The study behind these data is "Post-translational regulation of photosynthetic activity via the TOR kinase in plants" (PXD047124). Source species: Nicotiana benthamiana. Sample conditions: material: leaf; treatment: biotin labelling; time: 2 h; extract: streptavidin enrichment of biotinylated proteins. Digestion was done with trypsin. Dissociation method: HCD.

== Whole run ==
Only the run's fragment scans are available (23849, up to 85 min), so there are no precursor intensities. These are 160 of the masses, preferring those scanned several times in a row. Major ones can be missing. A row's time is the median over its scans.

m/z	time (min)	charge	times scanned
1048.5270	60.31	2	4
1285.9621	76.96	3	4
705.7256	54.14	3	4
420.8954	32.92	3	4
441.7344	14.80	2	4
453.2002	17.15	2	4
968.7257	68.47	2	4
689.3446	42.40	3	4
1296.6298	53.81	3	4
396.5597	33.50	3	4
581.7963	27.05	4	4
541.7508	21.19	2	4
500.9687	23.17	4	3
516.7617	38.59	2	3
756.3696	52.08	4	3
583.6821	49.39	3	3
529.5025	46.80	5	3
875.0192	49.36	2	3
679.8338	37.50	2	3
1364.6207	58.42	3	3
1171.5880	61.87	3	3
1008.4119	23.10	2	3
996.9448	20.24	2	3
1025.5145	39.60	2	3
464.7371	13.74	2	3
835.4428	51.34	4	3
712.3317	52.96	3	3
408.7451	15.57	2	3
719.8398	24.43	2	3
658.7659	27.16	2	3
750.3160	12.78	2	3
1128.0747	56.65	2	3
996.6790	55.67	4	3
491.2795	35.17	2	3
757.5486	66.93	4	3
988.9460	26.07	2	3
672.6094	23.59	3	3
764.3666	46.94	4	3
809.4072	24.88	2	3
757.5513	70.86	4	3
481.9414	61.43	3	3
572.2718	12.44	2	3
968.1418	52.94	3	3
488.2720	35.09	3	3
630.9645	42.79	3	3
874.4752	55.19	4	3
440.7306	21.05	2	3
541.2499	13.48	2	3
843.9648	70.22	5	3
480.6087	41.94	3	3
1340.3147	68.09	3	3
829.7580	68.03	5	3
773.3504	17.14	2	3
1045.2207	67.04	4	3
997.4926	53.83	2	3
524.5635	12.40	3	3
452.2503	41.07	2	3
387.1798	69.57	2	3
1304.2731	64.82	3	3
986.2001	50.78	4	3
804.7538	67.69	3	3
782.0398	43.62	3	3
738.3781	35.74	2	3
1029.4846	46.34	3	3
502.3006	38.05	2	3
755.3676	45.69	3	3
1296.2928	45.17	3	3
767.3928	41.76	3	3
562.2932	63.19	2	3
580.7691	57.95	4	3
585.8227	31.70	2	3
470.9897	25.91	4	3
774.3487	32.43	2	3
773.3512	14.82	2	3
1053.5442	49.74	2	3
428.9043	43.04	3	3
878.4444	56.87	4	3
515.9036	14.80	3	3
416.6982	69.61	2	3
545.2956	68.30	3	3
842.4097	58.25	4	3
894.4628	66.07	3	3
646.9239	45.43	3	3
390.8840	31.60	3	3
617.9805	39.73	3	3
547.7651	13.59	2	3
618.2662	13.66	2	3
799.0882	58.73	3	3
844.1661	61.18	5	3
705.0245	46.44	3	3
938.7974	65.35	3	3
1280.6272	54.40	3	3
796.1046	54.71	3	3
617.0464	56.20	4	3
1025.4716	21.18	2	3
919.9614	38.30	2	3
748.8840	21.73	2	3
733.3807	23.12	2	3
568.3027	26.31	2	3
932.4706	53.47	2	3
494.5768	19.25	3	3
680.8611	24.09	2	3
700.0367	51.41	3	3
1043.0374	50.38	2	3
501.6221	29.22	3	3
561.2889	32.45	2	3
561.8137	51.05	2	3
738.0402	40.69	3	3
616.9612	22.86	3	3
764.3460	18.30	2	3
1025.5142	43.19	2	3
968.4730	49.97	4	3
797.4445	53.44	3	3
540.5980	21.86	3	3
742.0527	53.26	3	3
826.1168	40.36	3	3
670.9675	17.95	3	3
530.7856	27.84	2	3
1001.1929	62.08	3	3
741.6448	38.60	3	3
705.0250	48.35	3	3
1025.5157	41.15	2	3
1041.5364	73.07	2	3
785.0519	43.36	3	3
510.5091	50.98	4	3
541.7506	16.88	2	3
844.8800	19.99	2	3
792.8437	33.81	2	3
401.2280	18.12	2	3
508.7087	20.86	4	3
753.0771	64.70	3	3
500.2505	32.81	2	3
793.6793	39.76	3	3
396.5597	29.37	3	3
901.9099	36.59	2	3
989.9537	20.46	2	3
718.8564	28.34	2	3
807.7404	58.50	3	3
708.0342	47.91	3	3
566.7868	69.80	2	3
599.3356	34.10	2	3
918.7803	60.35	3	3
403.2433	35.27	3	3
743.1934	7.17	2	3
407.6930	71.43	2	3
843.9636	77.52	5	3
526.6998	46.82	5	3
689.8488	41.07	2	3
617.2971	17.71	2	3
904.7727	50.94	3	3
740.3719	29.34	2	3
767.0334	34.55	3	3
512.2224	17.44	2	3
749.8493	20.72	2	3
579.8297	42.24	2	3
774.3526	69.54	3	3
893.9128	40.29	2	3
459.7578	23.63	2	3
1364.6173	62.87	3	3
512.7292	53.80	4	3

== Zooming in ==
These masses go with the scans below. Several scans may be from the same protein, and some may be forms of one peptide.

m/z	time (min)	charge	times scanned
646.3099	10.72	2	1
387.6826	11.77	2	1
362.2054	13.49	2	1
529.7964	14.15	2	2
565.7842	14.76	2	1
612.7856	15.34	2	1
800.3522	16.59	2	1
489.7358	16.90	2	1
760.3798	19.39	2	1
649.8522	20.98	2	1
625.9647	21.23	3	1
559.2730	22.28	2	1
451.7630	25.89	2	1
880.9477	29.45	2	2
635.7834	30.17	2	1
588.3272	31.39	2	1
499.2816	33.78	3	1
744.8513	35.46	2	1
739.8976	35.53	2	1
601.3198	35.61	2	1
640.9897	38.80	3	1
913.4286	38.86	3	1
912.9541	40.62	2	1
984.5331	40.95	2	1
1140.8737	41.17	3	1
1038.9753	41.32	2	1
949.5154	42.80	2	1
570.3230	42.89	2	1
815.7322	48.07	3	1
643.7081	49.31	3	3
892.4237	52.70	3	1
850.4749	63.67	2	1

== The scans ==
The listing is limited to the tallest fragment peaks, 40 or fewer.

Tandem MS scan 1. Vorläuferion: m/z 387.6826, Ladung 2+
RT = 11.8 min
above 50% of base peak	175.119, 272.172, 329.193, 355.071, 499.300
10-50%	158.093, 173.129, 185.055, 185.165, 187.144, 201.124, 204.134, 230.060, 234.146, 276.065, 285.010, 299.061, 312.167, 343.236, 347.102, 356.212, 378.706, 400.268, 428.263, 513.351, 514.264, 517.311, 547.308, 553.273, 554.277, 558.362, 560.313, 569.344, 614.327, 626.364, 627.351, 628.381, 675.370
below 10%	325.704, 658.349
Call: C[Carbamidomethyl]DAVPGR
Certainty: 99%
Peak identities: [(158.093, "y1-NH3+"), (175.119, "y1+"), (276.065, "b2+"), (312.167, "y3-NH3+"), (329.193, "y3+"), (347.102, "b3+"), (428.263, "y4+"), (499.300, "y5+"), (614.327, "y6+")]

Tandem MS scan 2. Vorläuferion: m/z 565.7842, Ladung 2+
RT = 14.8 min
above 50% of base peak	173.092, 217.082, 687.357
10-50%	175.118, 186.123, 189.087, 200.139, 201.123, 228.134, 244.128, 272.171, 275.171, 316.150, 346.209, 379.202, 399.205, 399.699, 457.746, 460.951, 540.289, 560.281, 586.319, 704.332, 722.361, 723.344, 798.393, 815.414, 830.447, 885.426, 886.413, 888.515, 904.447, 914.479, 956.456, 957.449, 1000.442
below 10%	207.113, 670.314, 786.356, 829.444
Call: SEVQFGHAGAK
Certainty: 99%
Peak identities: [(189.087, "a2+"), (200.139, "y2-H2O+"), (201.123, "y2-NH3+"), (217.082, "b2+"), (228.134, "internal-VQ"), (275.171, "y3+"), (316.150, "b3+"), (346.209, "y4+"), (399.699, "y8-NH3++"), (457.746, "y9++"), (540.289, "y6+"), (687.357, "y7+"), (798.393, "y8-NH3+"), (815.414, "y8+"), (914.479, "y9+")]

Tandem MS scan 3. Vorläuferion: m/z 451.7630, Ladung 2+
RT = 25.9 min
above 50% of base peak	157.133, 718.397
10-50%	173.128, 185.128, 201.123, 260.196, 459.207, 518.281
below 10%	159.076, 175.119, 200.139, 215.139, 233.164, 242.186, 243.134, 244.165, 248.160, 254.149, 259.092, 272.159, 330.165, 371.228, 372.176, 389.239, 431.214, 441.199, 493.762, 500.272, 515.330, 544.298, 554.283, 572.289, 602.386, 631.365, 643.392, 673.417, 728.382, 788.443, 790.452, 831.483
Call: AISLEEIK
Certainty: 99%
Peak identities: [(157.133, "a2+"), (173.128, "internal-IS-CO"), (185.128, "b2+"), (201.123, "internal-IS"), (215.139, "internal-LE-CO"), (242.186, "y2-H2O+"), (243.134, "internal-LE"), (244.165, "a3+"), (254.149, "b3-H2O+"), (259.092, "internal-EE"), (260.196, "y2+"), (272.159, "b3+"), (330.165, "internal-SLE"), (371.228, "y3-H2O+"), (372.176, "internal-LEE"), (389.239, "y3+"), (459.207, "internal-SLEE"), (500.272, "y4-H2O+"), (518.281, "y4+"), (631.365, "y5+"), (718.397, "y6+"), (831.483, "y7+")]

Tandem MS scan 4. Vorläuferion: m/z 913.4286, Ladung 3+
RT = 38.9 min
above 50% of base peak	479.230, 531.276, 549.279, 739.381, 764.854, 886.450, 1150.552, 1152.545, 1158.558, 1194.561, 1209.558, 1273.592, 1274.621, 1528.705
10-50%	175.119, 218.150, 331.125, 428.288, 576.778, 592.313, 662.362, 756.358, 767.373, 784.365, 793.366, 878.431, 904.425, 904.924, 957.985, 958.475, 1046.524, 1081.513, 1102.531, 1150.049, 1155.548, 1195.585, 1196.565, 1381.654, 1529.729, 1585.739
Call: not identified

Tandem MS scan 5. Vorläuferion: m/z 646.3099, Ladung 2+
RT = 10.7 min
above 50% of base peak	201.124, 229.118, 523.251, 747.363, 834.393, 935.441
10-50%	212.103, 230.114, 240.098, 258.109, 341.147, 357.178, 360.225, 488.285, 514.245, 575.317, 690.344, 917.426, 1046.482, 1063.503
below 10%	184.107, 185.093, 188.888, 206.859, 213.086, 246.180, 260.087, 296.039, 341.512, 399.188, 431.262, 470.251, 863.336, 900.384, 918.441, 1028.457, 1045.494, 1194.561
Call: VEQTSGDSGANVK
Certainty: 99%
Peak identities: [(201.124, "a2+"), (212.103, "internal-QT-H2O"), (229.118, "b2+"), (230.114, "internal-QT"), (240.098, "internal-EQ-H2O"), (246.180, "y2+"), (258.109, "internal-EQ"), (260.087, "internal-SGD"), (357.178, "b3+"), (360.225, "y3+"), (431.262, "y4+"), (488.285, "y5+"), (523.251, "y11-H2O++"), (575.317, "y6+"), (690.344, "y7+"), (747.363, "y8+"), (834.393, "y9+"), (917.426, "y10-H2O+"), (935.441, "y10+"), (1045.494, "y11-H2O+"), (1046.482, "y11-NH3+"), (1063.503, "y11+")]

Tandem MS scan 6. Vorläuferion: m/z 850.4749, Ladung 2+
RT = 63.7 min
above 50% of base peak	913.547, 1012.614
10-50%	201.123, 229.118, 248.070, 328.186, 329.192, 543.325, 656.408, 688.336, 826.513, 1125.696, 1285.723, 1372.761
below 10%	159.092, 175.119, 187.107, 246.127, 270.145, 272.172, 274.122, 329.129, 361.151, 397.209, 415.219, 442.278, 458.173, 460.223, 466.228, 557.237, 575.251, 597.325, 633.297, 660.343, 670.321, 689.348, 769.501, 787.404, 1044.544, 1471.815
Call: DLVSC[Carbamidomethyl]LVSGLLTIGPR
Certainty: 99%
Peak identities: [(175.119, "y1+"), (187.107, "internal-VS"), (201.123, "a2+"), (229.118, "b2+"), (246.127, "internal-C[Carbamidomethyl]L-CO"), (248.070, "internal-SC[Carbamidomethyl]"), (272.172, "y2+"), (274.122, "internal-C[Carbamidomethyl]L"), (328.186, "b3+"), (329.192, "y3+"), (361.151, "internal-SC[Carbamidomethyl]L"), (397.209, "b4-H2O+"), (415.219, "b4+"), (442.278, "y4+"), (460.223, "internal-LVSC[Carbamidomethyl]"), (543.325, "y5+"), (557.237, "b5-H2O+"), (575.251, "b5+"), (656.408, "y6+"), (670.321, "b6-H2O+"), (688.336, "b6+"), (787.404, "b7+"), (826.513, "y8+"), (913.547, "y9+"), (1012.614, "y10+"), (1044.544, "b10+"), (1125.696, "y11+"), (1285.723, "y12+"), (1372.761, "y13+"), (1471.815, "y14+")]

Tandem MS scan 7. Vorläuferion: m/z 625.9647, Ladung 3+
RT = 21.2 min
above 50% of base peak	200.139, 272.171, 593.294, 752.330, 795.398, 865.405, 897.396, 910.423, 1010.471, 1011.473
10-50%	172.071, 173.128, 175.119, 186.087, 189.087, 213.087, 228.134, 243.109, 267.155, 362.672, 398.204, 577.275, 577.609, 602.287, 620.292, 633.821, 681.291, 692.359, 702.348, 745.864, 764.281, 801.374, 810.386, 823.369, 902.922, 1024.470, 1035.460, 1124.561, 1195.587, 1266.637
Call: AGQESHAAITDFDRTEK
Certainty: 99%
Peak identities: [(186.087, "internal-GQ"), (267.155, "y4++"), (398.204, "y6++"), (602.287, "y16+++"), (620.292, "prec-NH3+++"), (633.821, "y11++"), (681.291, "b7+"), (702.348, "y12++"), (745.864, "y13++"), (752.330, "b8+"), (795.398, "y6+"), (801.374, "y14-H2O++"), (810.386, "y14++"), (865.405, "b9+"), (902.922, "y16++"), (910.423, "y7+"), (1011.473, "y8+"), (1124.561, "y9+"), (1195.587, "y10+"), (1266.637, "y11+")]

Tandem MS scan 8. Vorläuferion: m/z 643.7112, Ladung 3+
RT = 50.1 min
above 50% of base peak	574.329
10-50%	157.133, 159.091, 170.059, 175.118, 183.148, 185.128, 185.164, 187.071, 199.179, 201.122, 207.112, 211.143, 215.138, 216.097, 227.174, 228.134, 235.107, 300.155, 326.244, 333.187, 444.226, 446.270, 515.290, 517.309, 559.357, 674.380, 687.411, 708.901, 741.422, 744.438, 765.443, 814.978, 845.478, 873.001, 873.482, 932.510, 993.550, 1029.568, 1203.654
Call: LLVFQSVLPSTGIGALSAR
Certainty: 99%
Peak identities: [(157.133, "internal-AL-CO"), (175.118, "y1+"), (183.148, "internal-LP-CO"), (185.128, "internal-AL"), (199.179, "a2+"), (201.122, "internal-LS"), (211.143, "internal-LP"), (216.097, "internal-QS"), (227.174, "b2+"), (228.134, "internal-GIG"), (326.244, "b3+"), (333.187, "y3+"), (446.270, "y4+"), (515.290, "y11++"), (517.309, "y5+"), (574.329, "y6+"), (687.411, "y7+"), (744.438, "y8+"), (845.478, "y9+"), (932.510, "y10+"), (1029.568, "y11+")]

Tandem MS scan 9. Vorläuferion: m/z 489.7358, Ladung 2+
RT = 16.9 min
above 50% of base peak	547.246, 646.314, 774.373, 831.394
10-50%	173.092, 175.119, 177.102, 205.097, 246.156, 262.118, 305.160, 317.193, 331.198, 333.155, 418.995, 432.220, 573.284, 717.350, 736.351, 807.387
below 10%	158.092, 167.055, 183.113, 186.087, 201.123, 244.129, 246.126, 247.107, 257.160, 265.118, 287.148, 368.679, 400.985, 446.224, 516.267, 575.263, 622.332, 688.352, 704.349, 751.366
Call: FGGAVDDAAR
Certainty: 99%
Peak identities: [(158.092, "y1-NH3+"), (175.119, "y1+"), (177.102, "a2+"), (186.087, "internal-GGA"), (205.097, "b2+"), (246.156, "y2+"), (262.118, "b3+"), (305.160, "a4+"), (317.193, "y3+"), (333.155, "b4+"), (432.220, "b5+"), (547.246, "b6+"), (646.314, "y6+"), (717.350, "y7+"), (774.373, "y8+"), (831.394, "y9+")]

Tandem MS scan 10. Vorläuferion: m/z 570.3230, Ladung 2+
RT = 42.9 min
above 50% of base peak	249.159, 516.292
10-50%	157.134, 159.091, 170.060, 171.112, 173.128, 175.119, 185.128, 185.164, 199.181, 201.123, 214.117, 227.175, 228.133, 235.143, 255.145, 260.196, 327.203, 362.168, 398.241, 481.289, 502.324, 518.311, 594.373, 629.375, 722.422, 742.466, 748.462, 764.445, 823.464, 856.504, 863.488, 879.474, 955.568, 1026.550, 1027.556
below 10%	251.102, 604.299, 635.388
Call: IYDFVLELK
Certainty: 99%
Peak identities: [(249.159, "a2+"), (260.196, "y2+"), (502.324, "y4+"), (748.462, "y6+"), (863.488, "y7+"), (1026.550, "y8+"), (1027.556, "y8+ M+1")]
Looks chimeric with: LAVNLIPFPR (2+), giving y1+ 175.119, b2+ 185.128, b4+ 398.241, y4+ 516.292, y5+ 629.375, y6+ 742.466, y7+ 856.504, y8+ 955.568

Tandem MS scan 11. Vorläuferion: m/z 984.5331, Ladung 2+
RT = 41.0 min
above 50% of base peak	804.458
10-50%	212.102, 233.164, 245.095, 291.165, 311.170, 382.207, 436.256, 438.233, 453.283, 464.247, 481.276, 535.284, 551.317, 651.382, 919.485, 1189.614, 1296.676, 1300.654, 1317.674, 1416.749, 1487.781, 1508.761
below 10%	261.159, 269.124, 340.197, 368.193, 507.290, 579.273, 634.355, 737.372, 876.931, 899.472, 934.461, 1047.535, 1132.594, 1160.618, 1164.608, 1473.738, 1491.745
Call: LGPNVAVQGNVDPGVLFGSK
Certainty: 99%
Peak identities: [(212.102, "internal-PN"), (233.164, "internal-LF-CO"), (261.159, "internal-LF"), (269.124, "internal-GPN"), (291.165, "y3+"), (311.170, "internal-PNV"), (368.193, "internal-GPNV"), (382.207, "b4+"), (438.233, "y4+"), (453.283, "a5+"), (464.247, "b5-NH3+"), (481.276, "b5+"), (535.284, "b6-NH3+"), (551.317, "y5+"), (634.355, "b7-NH3+"), (651.382, "b7+"), (804.458, "y8+"), (899.472, "y18++"), (919.485, "y9+"), (1132.594, "y11+"), (1189.614, "y12+"), (1300.654, "b14-H2O+"), (1317.674, "y13+"), (1416.749, "y14+"), (1487.781, "y15+")]

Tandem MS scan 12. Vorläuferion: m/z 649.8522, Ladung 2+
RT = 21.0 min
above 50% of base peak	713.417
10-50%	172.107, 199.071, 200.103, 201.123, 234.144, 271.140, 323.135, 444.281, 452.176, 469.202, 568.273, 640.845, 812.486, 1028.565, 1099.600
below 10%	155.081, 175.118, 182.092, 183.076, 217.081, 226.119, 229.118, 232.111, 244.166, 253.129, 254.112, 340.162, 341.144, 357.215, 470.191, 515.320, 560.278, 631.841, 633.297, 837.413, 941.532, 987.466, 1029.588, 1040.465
Call: QAASEVPTAPLSK
Certainty: 99%
Peak identities: [(172.107, "a2+"), (182.092, "b2-H2O+"), (183.076, "b2-NH3+"), (199.071, "internal-SE-H2O"), (200.103, "b2+"), (201.123, "internal-LS"), (217.081, "internal-SE"), (229.118, "internal-EV"), (234.144, "y2+"), (253.129, "b3-H2O+"), (254.112, "b3-NH3+"), (271.140, "b3+"), (340.162, "b4-H2O+"), (341.144, "b4-NH3+"), (357.215, "y7++"), (444.281, "y4+"), (469.202, "b5-H2O+"), (470.191, "b5-NH3+"), (515.320, "y5+"), (568.273, "b6-H2O+"), (640.845, "prec-H2O++"), (713.417, "y7+"), (812.486, "y8+"), (837.413, "b9-H2O+"), (941.532, "y9+"), (1028.565, "y10+"), (1099.600, "y11+")]

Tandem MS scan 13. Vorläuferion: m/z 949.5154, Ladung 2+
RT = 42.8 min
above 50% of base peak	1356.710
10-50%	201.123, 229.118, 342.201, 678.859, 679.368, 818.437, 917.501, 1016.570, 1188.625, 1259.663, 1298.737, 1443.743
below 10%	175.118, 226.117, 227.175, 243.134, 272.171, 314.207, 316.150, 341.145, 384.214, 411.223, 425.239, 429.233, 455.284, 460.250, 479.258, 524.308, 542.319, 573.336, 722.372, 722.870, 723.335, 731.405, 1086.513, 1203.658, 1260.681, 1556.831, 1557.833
Call: VELLSPAGDVVSSALSTPR
Certainty: 99%
Peak identities: [(175.118, "y1+"), (201.123, "a2+"), (226.117, "internal-PAG"), (227.175, "internal-LL"), (229.118, "b2+"), (243.134, "internal-EL"), (272.171, "y2+"), (314.207, "a3+"), (341.145, "internal-PAGD"), (342.201, "b3+"), (455.284, "b4+"), (460.250, "y4+"), (524.308, "b5-H2O+"), (542.319, "b5+"), (573.336, "y5+"), (678.859, "y14++"), (722.372, "y15++"), (722.870, "y15++ M+1"), (731.405, "y7+"), (818.437, "y8+"), (917.501, "y9+"), (1016.570, "y10+"), (1188.625, "y12+"), (1259.663, "y13+"), (1356.710, "y14+"), (1443.743, "y15+"), (1556.831, "y16+"), (1557.833, "y16+ M+1")]

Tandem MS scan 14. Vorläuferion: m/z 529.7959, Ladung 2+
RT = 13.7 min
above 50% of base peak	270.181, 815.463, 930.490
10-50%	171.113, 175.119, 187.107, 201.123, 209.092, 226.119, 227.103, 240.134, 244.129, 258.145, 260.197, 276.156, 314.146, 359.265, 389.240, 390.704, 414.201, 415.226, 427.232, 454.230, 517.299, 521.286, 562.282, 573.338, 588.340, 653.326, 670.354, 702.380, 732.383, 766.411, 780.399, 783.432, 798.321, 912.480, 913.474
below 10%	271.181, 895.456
Call: KDINAQLEK
Certainty: 99%
Peak identities: [(226.119, "b2-H2O+"), (227.103, "b2-NH3+"), (244.129, "b2+"), (258.145, "y2-H2O+"), (276.156, "y2+"), (314.146, "internal-NAQ"), (389.240, "y3+"), (414.201, "internal-DINA"), (427.232, "internal-INAQ"), (454.230, "b4-NH3+"), (517.299, "y4+"), (521.286, "prec-NH3++"), (588.340, "y5+"), (653.326, "b6-NH3+"), (670.354, "b6+"), (702.380, "y6+"), (766.411, "b7-NH3+"), (783.432, "b7+"), (815.463, "y7+"), (895.456, "b8-NH3+"), (912.480, "b8+"), (930.490, "y8+")]

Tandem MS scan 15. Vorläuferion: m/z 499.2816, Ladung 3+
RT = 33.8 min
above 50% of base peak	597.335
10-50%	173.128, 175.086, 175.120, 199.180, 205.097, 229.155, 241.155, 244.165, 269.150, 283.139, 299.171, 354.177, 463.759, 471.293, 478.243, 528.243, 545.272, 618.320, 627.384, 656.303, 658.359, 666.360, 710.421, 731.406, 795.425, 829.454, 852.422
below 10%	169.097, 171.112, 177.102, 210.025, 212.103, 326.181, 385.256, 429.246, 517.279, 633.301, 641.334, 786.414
Call: LGPNYLQLPANAPK
Certainty: 99%
Peak identities: [(171.112, "b2+"), (244.165, "y2+"), (283.139, "internal-PAN"), (299.171, "y6++"), (354.177, "internal-PANA"), (429.246, "y4+"), (517.279, "a5+"), (528.243, "b5-NH3+"), (545.272, "b5+"), (597.335, "y6+"), (641.334, "b6-NH3+"), (658.359, "b6+"), (710.421, "y7+"), (786.414, "b7+")]

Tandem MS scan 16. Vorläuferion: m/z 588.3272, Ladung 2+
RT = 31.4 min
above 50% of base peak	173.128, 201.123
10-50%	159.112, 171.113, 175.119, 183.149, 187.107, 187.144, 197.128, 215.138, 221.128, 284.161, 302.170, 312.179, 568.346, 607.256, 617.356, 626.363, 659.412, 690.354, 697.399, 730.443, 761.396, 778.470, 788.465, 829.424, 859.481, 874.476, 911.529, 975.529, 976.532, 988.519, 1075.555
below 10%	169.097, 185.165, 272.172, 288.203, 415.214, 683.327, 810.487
Call: SITLASLM[Oxidation]APR
Certainty: 99%
Peak identities: [(169.097, "internal-AP"), (173.128, "a2+"), (175.119, "y1+"), (187.144, "internal-IT-CO"), (197.128, "internal-IT-H2O"), (201.123, "b2+"), (215.138, "internal-IT"), (272.172, "y2+"), (284.161, "b3-H2O+"), (302.170, "b3+"), (626.363, "y6-CH4SO+"), (690.354, "y6+"), (697.399, "y7-CH4SO+"), (761.396, "y7+"), (810.487, "y8-CH4SO+"), (874.476, "y8+"), (911.529, "y9-CH4SO+"), (975.529, "y9+")]

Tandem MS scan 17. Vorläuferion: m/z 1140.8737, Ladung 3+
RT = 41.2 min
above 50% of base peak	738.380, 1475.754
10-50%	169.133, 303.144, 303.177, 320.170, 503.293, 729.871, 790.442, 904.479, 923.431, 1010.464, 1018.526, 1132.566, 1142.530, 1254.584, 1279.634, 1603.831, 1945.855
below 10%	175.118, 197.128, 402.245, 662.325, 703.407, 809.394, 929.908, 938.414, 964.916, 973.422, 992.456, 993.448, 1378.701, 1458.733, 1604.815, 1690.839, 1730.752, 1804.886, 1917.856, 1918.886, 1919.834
Call: YRPSSAFNSPFC[Carbamidomethyl]TTNSGAPVFNNNSSLTVGAR
Certainty: 99%
Peak identities: [(169.133, "internal-PV-CO"), (175.118, "y1+"), (197.128, "internal-PV"), (303.144, "b2-NH3+"), (303.177, "y3+"), (320.170, "b2+"), (402.245, "y4+"), (503.293, "y5+"), (662.325, "b6+"), (703.407, "y7+"), (729.871, "y14-NH3++"), (738.380, "y14++"), (790.442, "y8+"), (809.394, "b7+"), (904.479, "y9+"), (923.431, "b8+"), (964.916, "b18-NH3++"), (973.422, "b18++"), (992.456, "b9-H2O+"), (993.448, "b9-NH3+"), (1010.464, "b9+"), (1018.526, "y10+"), (1132.566, "y11+"), (1254.584, "b11+"), (1279.634, "y12+"), (1378.701, "y13+"), (1458.733, "y14-NH3+"), (1475.754, "y14+"), (1603.831, "y16+"), (1690.839, "y17+"), (1730.752, "b15+"), (1804.886, "y18+"), (1917.856, "a18+"), (1945.855, "b18+")]

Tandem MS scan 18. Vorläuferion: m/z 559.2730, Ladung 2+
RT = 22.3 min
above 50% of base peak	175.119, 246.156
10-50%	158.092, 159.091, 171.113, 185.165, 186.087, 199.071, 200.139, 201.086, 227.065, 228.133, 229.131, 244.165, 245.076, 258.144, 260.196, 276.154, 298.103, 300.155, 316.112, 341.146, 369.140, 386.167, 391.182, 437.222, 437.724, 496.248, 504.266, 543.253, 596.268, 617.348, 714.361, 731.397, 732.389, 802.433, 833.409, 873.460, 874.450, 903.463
Call: EDAANLIDEK
Certainty: 99%
Peak identities: [(227.065, "b2-H2O+"), (245.076, "b2+"), (258.144, "y2-H2O+"), (276.154, "y2+"), (298.103, "b3-H2O+"), (316.112, "b3+"), (369.140, "b4-H2O+"), (391.182, "y3+"), (504.266, "y4+"), (596.268, "b6-H2O+"), (617.348, "y5+"), (714.361, "y6-NH3+"), (731.397, "y6+"), (802.433, "y7+"), (873.460, "y8+")]

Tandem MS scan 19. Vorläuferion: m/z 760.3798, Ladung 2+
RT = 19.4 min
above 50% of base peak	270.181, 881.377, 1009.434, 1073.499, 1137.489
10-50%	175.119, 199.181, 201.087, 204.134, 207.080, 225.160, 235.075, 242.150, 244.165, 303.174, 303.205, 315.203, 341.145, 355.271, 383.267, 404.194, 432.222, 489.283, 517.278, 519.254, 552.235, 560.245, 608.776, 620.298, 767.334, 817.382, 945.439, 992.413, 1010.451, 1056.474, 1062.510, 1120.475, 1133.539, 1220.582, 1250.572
Call: VGLIQQNM[Oxidation]TSEQR
Certainty: 99%
Peak identities: [(175.119, "y1+"), (242.150, "internal-IQ"), (270.181, "b3+"), (303.174, "y2+"), (355.271, "a4+"), (383.267, "b4+"), (432.222, "y3+"), (519.254, "y4+"), (560.245, "y9-H2O++"), (620.298, "y5+"), (767.334, "y6+"), (817.382, "y7-CH4SO+"), (881.377, "y7+"), (945.439, "y8-CH4SO+"), (992.413, "y8-NH3+"), (1009.434, "y8+"), (1073.499, "y9-CH4SO+"), (1120.475, "y9-NH3+"), (1137.489, "y9+"), (1250.572, "y10+")]

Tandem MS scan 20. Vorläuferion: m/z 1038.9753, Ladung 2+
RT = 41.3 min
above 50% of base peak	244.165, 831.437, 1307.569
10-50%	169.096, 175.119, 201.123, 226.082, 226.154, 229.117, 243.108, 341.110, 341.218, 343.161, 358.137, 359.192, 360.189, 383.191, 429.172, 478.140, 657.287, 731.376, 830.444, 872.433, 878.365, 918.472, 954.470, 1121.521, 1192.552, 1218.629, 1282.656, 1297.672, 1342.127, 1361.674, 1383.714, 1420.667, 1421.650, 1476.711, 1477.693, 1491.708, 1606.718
Call: VENQDAIDAC[Carbamidomethyl]MVGMLADPK
Certainty: 99%
Peak identities: [(201.123, "a2+"), (226.154, "y2-H2O+"), (229.117, "b2+"), (243.108, "internal-NQ"), (244.165, "y2+"), (343.161, "b3+"), (358.137, "internal-NQD"), (359.192, "y3+"), (429.172, "internal-NQDA"), (478.140, "internal-DAC[Carbamidomethyl]M"), (657.287, "b6+"), (731.376, "y7+"), (830.444, "y8+"), (1121.521, "y10+"), (1192.552, "y11+"), (1307.569, "y12+"), (1420.667, "y13+"), (1491.708, "y14+"), (1606.718, "y15+")]

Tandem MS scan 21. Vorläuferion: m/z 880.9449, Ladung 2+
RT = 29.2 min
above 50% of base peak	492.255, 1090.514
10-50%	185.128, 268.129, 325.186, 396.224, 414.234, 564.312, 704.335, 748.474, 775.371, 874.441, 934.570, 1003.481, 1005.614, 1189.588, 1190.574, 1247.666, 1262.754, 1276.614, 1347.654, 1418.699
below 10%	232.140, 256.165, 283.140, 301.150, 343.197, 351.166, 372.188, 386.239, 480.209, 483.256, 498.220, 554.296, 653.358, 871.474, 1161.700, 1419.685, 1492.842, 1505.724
Call: LAASAASVSEVAPDPYGR
Certainty: 99%
Peak identities: [(185.128, "b2+"), (232.140, "y2+"), (256.165, "b3+"), (301.150, "internal-AASA"), (325.186, "b4-H2O+"), (343.197, "b4+"), (386.239, "a5+"), (396.224, "b5-H2O+"), (414.234, "b5+"), (492.255, "y4+"), (554.296, "b7-H2O+"), (653.358, "b8-H2O+"), (704.335, "y6+"), (775.371, "y7+"), (874.441, "y8+"), (1003.481, "y9+"), (1090.514, "y10+"), (1189.588, "y11+"), (1276.614, "y12+"), (1347.654, "y13+"), (1418.699, "y14+"), (1505.724, "y15+")]

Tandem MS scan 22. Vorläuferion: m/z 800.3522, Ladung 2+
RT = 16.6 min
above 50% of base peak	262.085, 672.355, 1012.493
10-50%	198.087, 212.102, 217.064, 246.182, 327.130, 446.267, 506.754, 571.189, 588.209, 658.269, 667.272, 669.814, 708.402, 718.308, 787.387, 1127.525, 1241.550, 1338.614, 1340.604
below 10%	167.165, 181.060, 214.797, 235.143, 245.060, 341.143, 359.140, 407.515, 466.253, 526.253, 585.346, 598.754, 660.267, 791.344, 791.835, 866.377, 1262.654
Call: M[Oxidation]NPNDPQDPEAEVK
Certainty: 99%
Peak identities: [(198.087, "b2-CH4SO+"), (212.102, "internal-NP"), (245.060, "b2-NH3+"), (246.182, "y2+"), (262.085, "b2+"), (327.130, "internal-PND"), (359.140, "b3+"), (446.267, "y4+"), (506.754, "y9++"), (526.253, "internal-PEAEV"), (571.189, "b5-NH3+"), (588.209, "b5+"), (667.272, "internal-PNDPQD"), (669.814, "y12++"), (672.355, "y6+"), (718.308, "y13-NH3++"), (787.387, "y7+"), (791.344, "prec-H2O++"), (791.835, "prec-NH3++"), (1012.493, "y9+"), (1127.525, "y10+"), (1241.550, "y11+"), (1338.614, "y12+")]

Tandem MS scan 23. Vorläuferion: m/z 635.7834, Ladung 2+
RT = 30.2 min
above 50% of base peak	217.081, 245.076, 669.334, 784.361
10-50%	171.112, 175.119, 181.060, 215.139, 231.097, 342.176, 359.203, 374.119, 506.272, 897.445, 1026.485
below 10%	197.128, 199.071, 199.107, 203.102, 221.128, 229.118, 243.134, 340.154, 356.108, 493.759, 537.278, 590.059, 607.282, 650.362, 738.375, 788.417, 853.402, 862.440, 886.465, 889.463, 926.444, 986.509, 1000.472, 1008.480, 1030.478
Call: DEEIDYFPSR
Certainty: 99%
Peak identities: [(175.119, "y1+"), (215.139, "internal-EI-CO"), (217.081, "a2+"), (229.118, "internal-ID"), (243.134, "internal-EI"), (245.076, "b2+"), (342.176, "y3-NH3+"), (356.108, "b3-H2O+"), (359.203, "y3+"), (374.119, "b3+"), (506.272, "y4+"), (669.334, "y5+"), (784.361, "y6+"), (897.445, "y7+"), (1008.480, "y8-H2O+"), (1026.485, "y8+")]

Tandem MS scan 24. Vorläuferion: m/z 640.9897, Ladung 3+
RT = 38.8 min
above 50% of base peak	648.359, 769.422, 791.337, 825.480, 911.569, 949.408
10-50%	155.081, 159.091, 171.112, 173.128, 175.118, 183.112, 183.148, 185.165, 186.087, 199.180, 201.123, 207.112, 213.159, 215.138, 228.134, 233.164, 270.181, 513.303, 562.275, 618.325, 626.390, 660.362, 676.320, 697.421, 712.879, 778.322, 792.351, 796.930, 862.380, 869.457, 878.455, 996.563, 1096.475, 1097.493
Call: KGDIVLAQFSADNSWNR
Certainty: 80%
Next best: KGDLVLAQFSADNSWNR (15%)
Mass alone cannot separate the I and L versions.
Peak identities under the best match: [(159.091, "immonium W"), (175.118, "y1+"), (513.303, "b5+"), (562.275, "y4+"), (626.390, "b6+"), (676.320, "y5+"), (697.421, "b7+"), (791.337, "y6+"), (825.480, "b8+"), (862.380, "y7+"), (949.408, "y8+"), (1096.475, "y9+")]

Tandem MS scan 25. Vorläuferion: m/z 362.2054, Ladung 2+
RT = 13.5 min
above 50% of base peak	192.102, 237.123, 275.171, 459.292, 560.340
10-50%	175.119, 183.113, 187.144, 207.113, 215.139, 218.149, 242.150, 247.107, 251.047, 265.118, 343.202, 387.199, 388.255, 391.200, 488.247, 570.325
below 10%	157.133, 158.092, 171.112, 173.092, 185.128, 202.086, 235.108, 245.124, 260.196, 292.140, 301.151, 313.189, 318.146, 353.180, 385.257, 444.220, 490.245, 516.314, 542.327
Call: YTALGAK
Certainty: 99%
Peak identities: [(157.133, "internal-AL-CO"), (171.112, "internal-LG"), (173.092, "internal-TA"), (185.128, "internal-AL"), (218.149, "y2+"), (237.123, "a2+"), (242.150, "internal-ALG"), (247.107, "b2-H2O+"), (265.118, "b2+"), (275.171, "y3+"), (313.189, "internal-ALGA"), (318.146, "b3-H2O+"), (388.255, "y4+"), (459.292, "y5+"), (488.247, "b5-H2O+"), (542.327, "y6-H2O+"), (560.340, "y6+")]

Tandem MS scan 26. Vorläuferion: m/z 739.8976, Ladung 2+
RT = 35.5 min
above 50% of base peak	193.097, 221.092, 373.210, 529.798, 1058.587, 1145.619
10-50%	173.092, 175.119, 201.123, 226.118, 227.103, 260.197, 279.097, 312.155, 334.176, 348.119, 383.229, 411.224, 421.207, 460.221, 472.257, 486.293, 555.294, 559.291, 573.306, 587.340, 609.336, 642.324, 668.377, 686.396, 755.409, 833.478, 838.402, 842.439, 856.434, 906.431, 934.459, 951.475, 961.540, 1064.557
Call: no confident match

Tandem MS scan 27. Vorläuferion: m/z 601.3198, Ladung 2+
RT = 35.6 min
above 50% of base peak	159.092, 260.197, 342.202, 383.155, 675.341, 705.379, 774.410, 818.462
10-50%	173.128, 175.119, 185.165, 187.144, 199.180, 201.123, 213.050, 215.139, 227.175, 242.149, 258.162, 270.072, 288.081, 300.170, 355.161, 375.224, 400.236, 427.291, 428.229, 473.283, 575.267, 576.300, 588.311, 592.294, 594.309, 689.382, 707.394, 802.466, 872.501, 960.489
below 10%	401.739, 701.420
Call: GALWVSDALNR
Certainty: 99%
Peak identities: [(159.092, "immonium W"), (175.119, "y1+"), (242.149, "b3+"), (400.236, "a4+"), (428.229, "b4+"), (473.283, "y4+"), (588.311, "y5+"), (675.341, "y6+"), (774.410, "y7+"), (960.489, "y8+")]

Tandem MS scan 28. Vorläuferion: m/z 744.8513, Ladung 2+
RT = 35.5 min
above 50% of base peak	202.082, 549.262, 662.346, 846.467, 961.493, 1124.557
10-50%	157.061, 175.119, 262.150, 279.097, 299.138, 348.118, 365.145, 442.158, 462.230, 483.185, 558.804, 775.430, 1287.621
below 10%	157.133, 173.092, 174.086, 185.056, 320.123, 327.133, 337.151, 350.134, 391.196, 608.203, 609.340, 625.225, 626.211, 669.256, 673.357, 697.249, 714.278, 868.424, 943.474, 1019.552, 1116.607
Call: SNYYDALLSAESR
Certainty: 99%
Peak identities: [(174.086, "a2+"), (175.119, "y1+"), (185.056, "b2-NH3+"), (202.082, "b2+"), (262.150, "y2+"), (279.097, "internal-YD"), (299.138, "internal-YY-CO"), (327.133, "internal-YY"), (337.151, "a3+"), (348.118, "b3-NH3+"), (350.134, "internal-YDA"), (365.145, "b3+"), (391.196, "y3+"), (442.158, "internal-YYD"), (462.230, "y4+"), (549.262, "y5+"), (625.225, "b5-H2O+"), (626.211, "b5-NH3+"), (662.346, "y6+"), (697.249, "b6-NH3+"), (714.278, "b6+"), (775.430, "y7+"), (846.467, "y8+"), (961.493, "y9+"), (1124.557, "y10+"), (1287.621, "y11+")]

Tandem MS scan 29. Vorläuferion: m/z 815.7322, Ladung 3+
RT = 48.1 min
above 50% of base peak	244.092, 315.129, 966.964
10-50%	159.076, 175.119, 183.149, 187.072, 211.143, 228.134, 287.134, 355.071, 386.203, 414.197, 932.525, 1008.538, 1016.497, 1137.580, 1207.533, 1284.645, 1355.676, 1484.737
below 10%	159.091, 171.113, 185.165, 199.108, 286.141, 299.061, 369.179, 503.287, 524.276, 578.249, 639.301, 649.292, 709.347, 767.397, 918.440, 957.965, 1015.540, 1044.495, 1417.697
Call: DAGAVVPTSYEAFEGAIKDTFEK
Certainty: 99%
Peak identities: [(159.076, "a2+"), (171.113, "internal-AV"), (187.072, "b2+"), (199.108, "internal-PT"), (228.134, "internal-GAV"), (244.092, "b3+"), (286.141, "internal-PTS"), (287.134, "a4+"), (315.129, "b4+"), (386.203, "a5+"), (414.197, "b5+"), (524.276, "y4+"), (578.249, "internal-PTSYE"), (639.301, "y5+"), (767.397, "y6+"), (918.440, "y16++"), (957.965, "y17-H2O++"), (966.964, "y17++"), (1008.538, "y9+"), (1016.497, "y18++"), (1137.580, "y10+"), (1284.645, "y11+"), (1355.676, "y12+"), (1484.737, "y13+")]

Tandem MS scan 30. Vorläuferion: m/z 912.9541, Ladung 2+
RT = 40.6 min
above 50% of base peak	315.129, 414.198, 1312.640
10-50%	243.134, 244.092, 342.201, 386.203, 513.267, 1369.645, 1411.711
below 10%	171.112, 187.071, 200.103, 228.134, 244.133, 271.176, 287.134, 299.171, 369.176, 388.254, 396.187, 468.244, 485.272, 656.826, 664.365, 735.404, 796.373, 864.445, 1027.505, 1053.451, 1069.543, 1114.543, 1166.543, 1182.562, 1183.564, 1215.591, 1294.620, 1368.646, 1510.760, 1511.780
Compared with scan 29, the neutral mass is about 620.28 Da lighter. The peaks in common include that scan's b2+, b3+, b4+ and b5+. Shifted by that mass, divided by the ion's charge: scan 29's y9+ to 388.254 (y4+ here), y11+ to 664.365 (y6+ here), y12+ to 735.404 (y7+ here), y13+ to 864.445 (y8+ here), y17++ to 656.826 (y12++ here).
Call: DAGAVVPTSYEAFEGAIK
Certainty: 99%
Peak identities: [(171.112, "internal-AV"), (187.071, "b2+"), (200.103, "internal-AGA"), (228.134, "internal-GAV"), (244.092, "b3+"), (287.134, "a4+"), (299.171, "internal-AGAV"), (315.129, "b4+"), (386.203, "a5+"), (388.254, "y4+"), (396.187, "b5-H2O+"), (414.198, "b5+"), (485.272, "a6+"), (513.267, "b6+"), (656.826, "y12++"), (664.365, "y6+"), (735.404, "y7+"), (864.445, "y8+"), (1027.505, "y9+"), (1114.543, "y10+"), (1215.591, "y11+"), (1294.620, "y12-H2O+"), (1312.640, "y12+"), (1411.711, "y13+")]

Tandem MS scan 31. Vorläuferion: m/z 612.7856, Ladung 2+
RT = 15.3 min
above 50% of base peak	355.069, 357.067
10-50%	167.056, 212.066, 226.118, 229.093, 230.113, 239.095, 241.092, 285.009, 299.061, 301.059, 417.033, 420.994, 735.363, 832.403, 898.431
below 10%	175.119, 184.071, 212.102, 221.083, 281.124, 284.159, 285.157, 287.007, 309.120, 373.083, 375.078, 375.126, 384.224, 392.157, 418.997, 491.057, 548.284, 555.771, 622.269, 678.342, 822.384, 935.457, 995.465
Call: NNYPISSGEDK selected as M+1
Certainty: 75%
Peak identities: [(212.066, "b2-NH3+"), (229.093, "b2+"), (375.126, "b3-NH3+"), (392.157, "b3+"), (622.269, "y6+"), (735.363, "y7+"), (832.403, "y8+"), (995.465, "y9+")]

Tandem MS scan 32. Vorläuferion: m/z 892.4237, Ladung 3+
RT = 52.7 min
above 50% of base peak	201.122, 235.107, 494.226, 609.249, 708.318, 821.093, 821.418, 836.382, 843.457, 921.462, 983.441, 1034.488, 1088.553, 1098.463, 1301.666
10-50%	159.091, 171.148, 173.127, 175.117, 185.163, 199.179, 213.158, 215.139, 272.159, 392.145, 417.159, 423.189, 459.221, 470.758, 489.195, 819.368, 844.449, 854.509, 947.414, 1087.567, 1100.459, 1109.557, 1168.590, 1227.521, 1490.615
Call: LLKPFDEPFVDFEDFQVDAM[Oxidation]EK
Certainty: 99%
Peak identities: [(199.179, "a2+"), (392.145, "internal-FDE"), (423.189, "y3+"), (459.221, "internal-PFVD"), (470.758, "b8++"), (489.195, "internal-PFDE"), (494.226, "y4+"), (609.249, "y5+"), (708.318, "y6+"), (836.382, "y7+"), (843.457, "b7+"), (983.441, "y8+"), (1087.567, "b9+"), (1098.463, "y9+"), (1227.521, "y10+"), (1301.666, "b11+")]

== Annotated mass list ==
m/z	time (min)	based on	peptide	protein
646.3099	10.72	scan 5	VEQTSGDSGANVK	VATG2
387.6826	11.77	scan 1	C[Carbamidomethyl]DAVPGR	cox2
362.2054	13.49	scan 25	YTALGAK	FTSH
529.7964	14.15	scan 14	KDINAQLEK	a variant or close relative of 60S ribosomal protein L3 (A0A1U7XIX1)
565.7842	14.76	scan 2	SEVQFGHAGAK	ATP citrate synthase (A0A1U7XQU0)
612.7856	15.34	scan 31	NNYPISSGEDK selected as M+1 (uncertain)	Nodal modulator 3 (A0A1U7VWN5), if the peptide is right
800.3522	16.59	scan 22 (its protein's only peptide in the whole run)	M[Oxidation]NPNDPQDPEAEVK	RPM1-interacting protein 4-like isoform X1 (A0A1U7WCM3) (rests on one peptide)
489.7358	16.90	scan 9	FGGAVDDAAR	a variant or close relative of ATP citrate synthase (A0A1U7XQU0)
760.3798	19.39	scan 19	VGLIQQNM[Oxidation]TSEQR	Protein translocase subunit SecA (A0A1S4D963)
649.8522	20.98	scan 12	QAASEVPTAPLSK	Protein transport protein Sec24-like At4g32640 (A0A1U7VL17)
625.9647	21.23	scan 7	AGQESHAAITDFDRTEK	60S ribosomal protein L3 (A0A1U7XIX1)
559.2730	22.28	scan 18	EDAANLIDEK	PDI2
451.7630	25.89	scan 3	AISLEEIK	Plasma membrane ATPase (A0A1U7YHG3)
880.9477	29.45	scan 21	LAASAASVSEVAPDPYGR	Ribonuclease (A0A1U7WAW0)
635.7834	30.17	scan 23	DEEIDYFPSR	cat1
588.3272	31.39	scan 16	SITLASLM[Oxidation]APR	Ribonuclease (A0A1U7WAW0)
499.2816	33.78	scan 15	LGPNYLQLPANAPK	cat1
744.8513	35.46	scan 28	SNYYDALLSAESR	Ribonuclease (A0A1U7WAW0)
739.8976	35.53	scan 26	unknown	-
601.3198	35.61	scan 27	GALWVSDALNR	Binding partner of ACD11 1 isoform X1 (A0AC58SZU2)
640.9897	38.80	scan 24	KGDIVLAQFSADNSWNR (I or L uncertain)	Ribonuclease (A0A1U7WAW0)
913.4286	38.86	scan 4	unknown	-
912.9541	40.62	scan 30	DAGAVVPTSYEAFEGAIK	ATP citrate synthase (A0A1U7XQU0)
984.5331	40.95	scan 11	LGPNVAVQGNVDPGVLFGSK	Uroporphyrinogen decarboxylase (A0A1U7WKB1)
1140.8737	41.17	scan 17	YRPSSAFNSPFC[Carbamidomethyl]TTNSGAPVFNNNSSLTVGAR	cat1
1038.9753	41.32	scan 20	VENQDAIDAC[Carbamidomethyl]MVGMLADPK	Plasma membrane ATPase (A0A1U7YHG3)
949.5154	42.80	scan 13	VELLSPAGDVVSSALSTPR	Nodal modulator 3 (A0A1U7VWN5)
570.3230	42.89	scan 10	IYDFVLELK	glutathione transferase (A0A1U7WP67)
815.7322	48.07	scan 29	DAGAVVPTSYEAFEGAIKDTFEK	ATP citrate synthase (A0A1U7XQU0)
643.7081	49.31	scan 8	LLVFQSVLPSTGIGALSAR	Protein transport protein Sec24-like At4g32640 (A0A1U7VL17)
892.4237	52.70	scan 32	LLKPFDEPFVDFEDFQVDAM[Oxidation]EK	PDI2
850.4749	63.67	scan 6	DLVSC[Carbamidomethyl]LVSGLLTIGPR	ATP citrate synthase (A0A1U7XQU0)

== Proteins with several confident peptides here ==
- Scans 2, 6, 9, 29 and 30: 5 peptides of ATP citrate synthase (LOC104236939, A0A1U7XQU0, Nicotiana sylvestris) or of its close relatives.
- Scans 3 and 20: 2 peptides of Plasma membrane ATPase (LOC104244523, A0A1U7YHG3, Nicotiana sylvestris). These scans cover residues 4-11 and 371-389 of its 952 residues.
- Scans 7 and 14: 2 peptides of 60S ribosomal protein L3 (LOC104234946, A0A1U7XIX1, Nicotiana sylvestris) or of its close relatives.
- Scans 8 and 12: 2 peptides of Protein transport protein Sec24-like At4g32640 (LOC104218291, A0A1U7VL17, Nicotiana sylvestris). These scans cover residues 634-652 and 852-864 of its 1091 residues.
- Scans 15, 17 and 23: 3 peptides of Catalase (cat1, L0SS91, Nicotiana tabacum). These scans cover residues 6-37, 356-369 and 387-396 of its 492 residues.
- Scans 16, 21, 24 and 28: 4 peptides of Ribonuclease (LOC104225617, A0A1U7WAW0, Nicotiana sylvestris). These scans cover residues 35-45, 253-270, 525-537 and 774-790 of its 980 residues.
- Scans 18 and 32: 2 peptides of Protein disulfide-isomerase (PDI2, A0A9E7VCB0, Nicotiana benthamiana). These scans cover residues 150-159 and 213-234 of its 496 residues.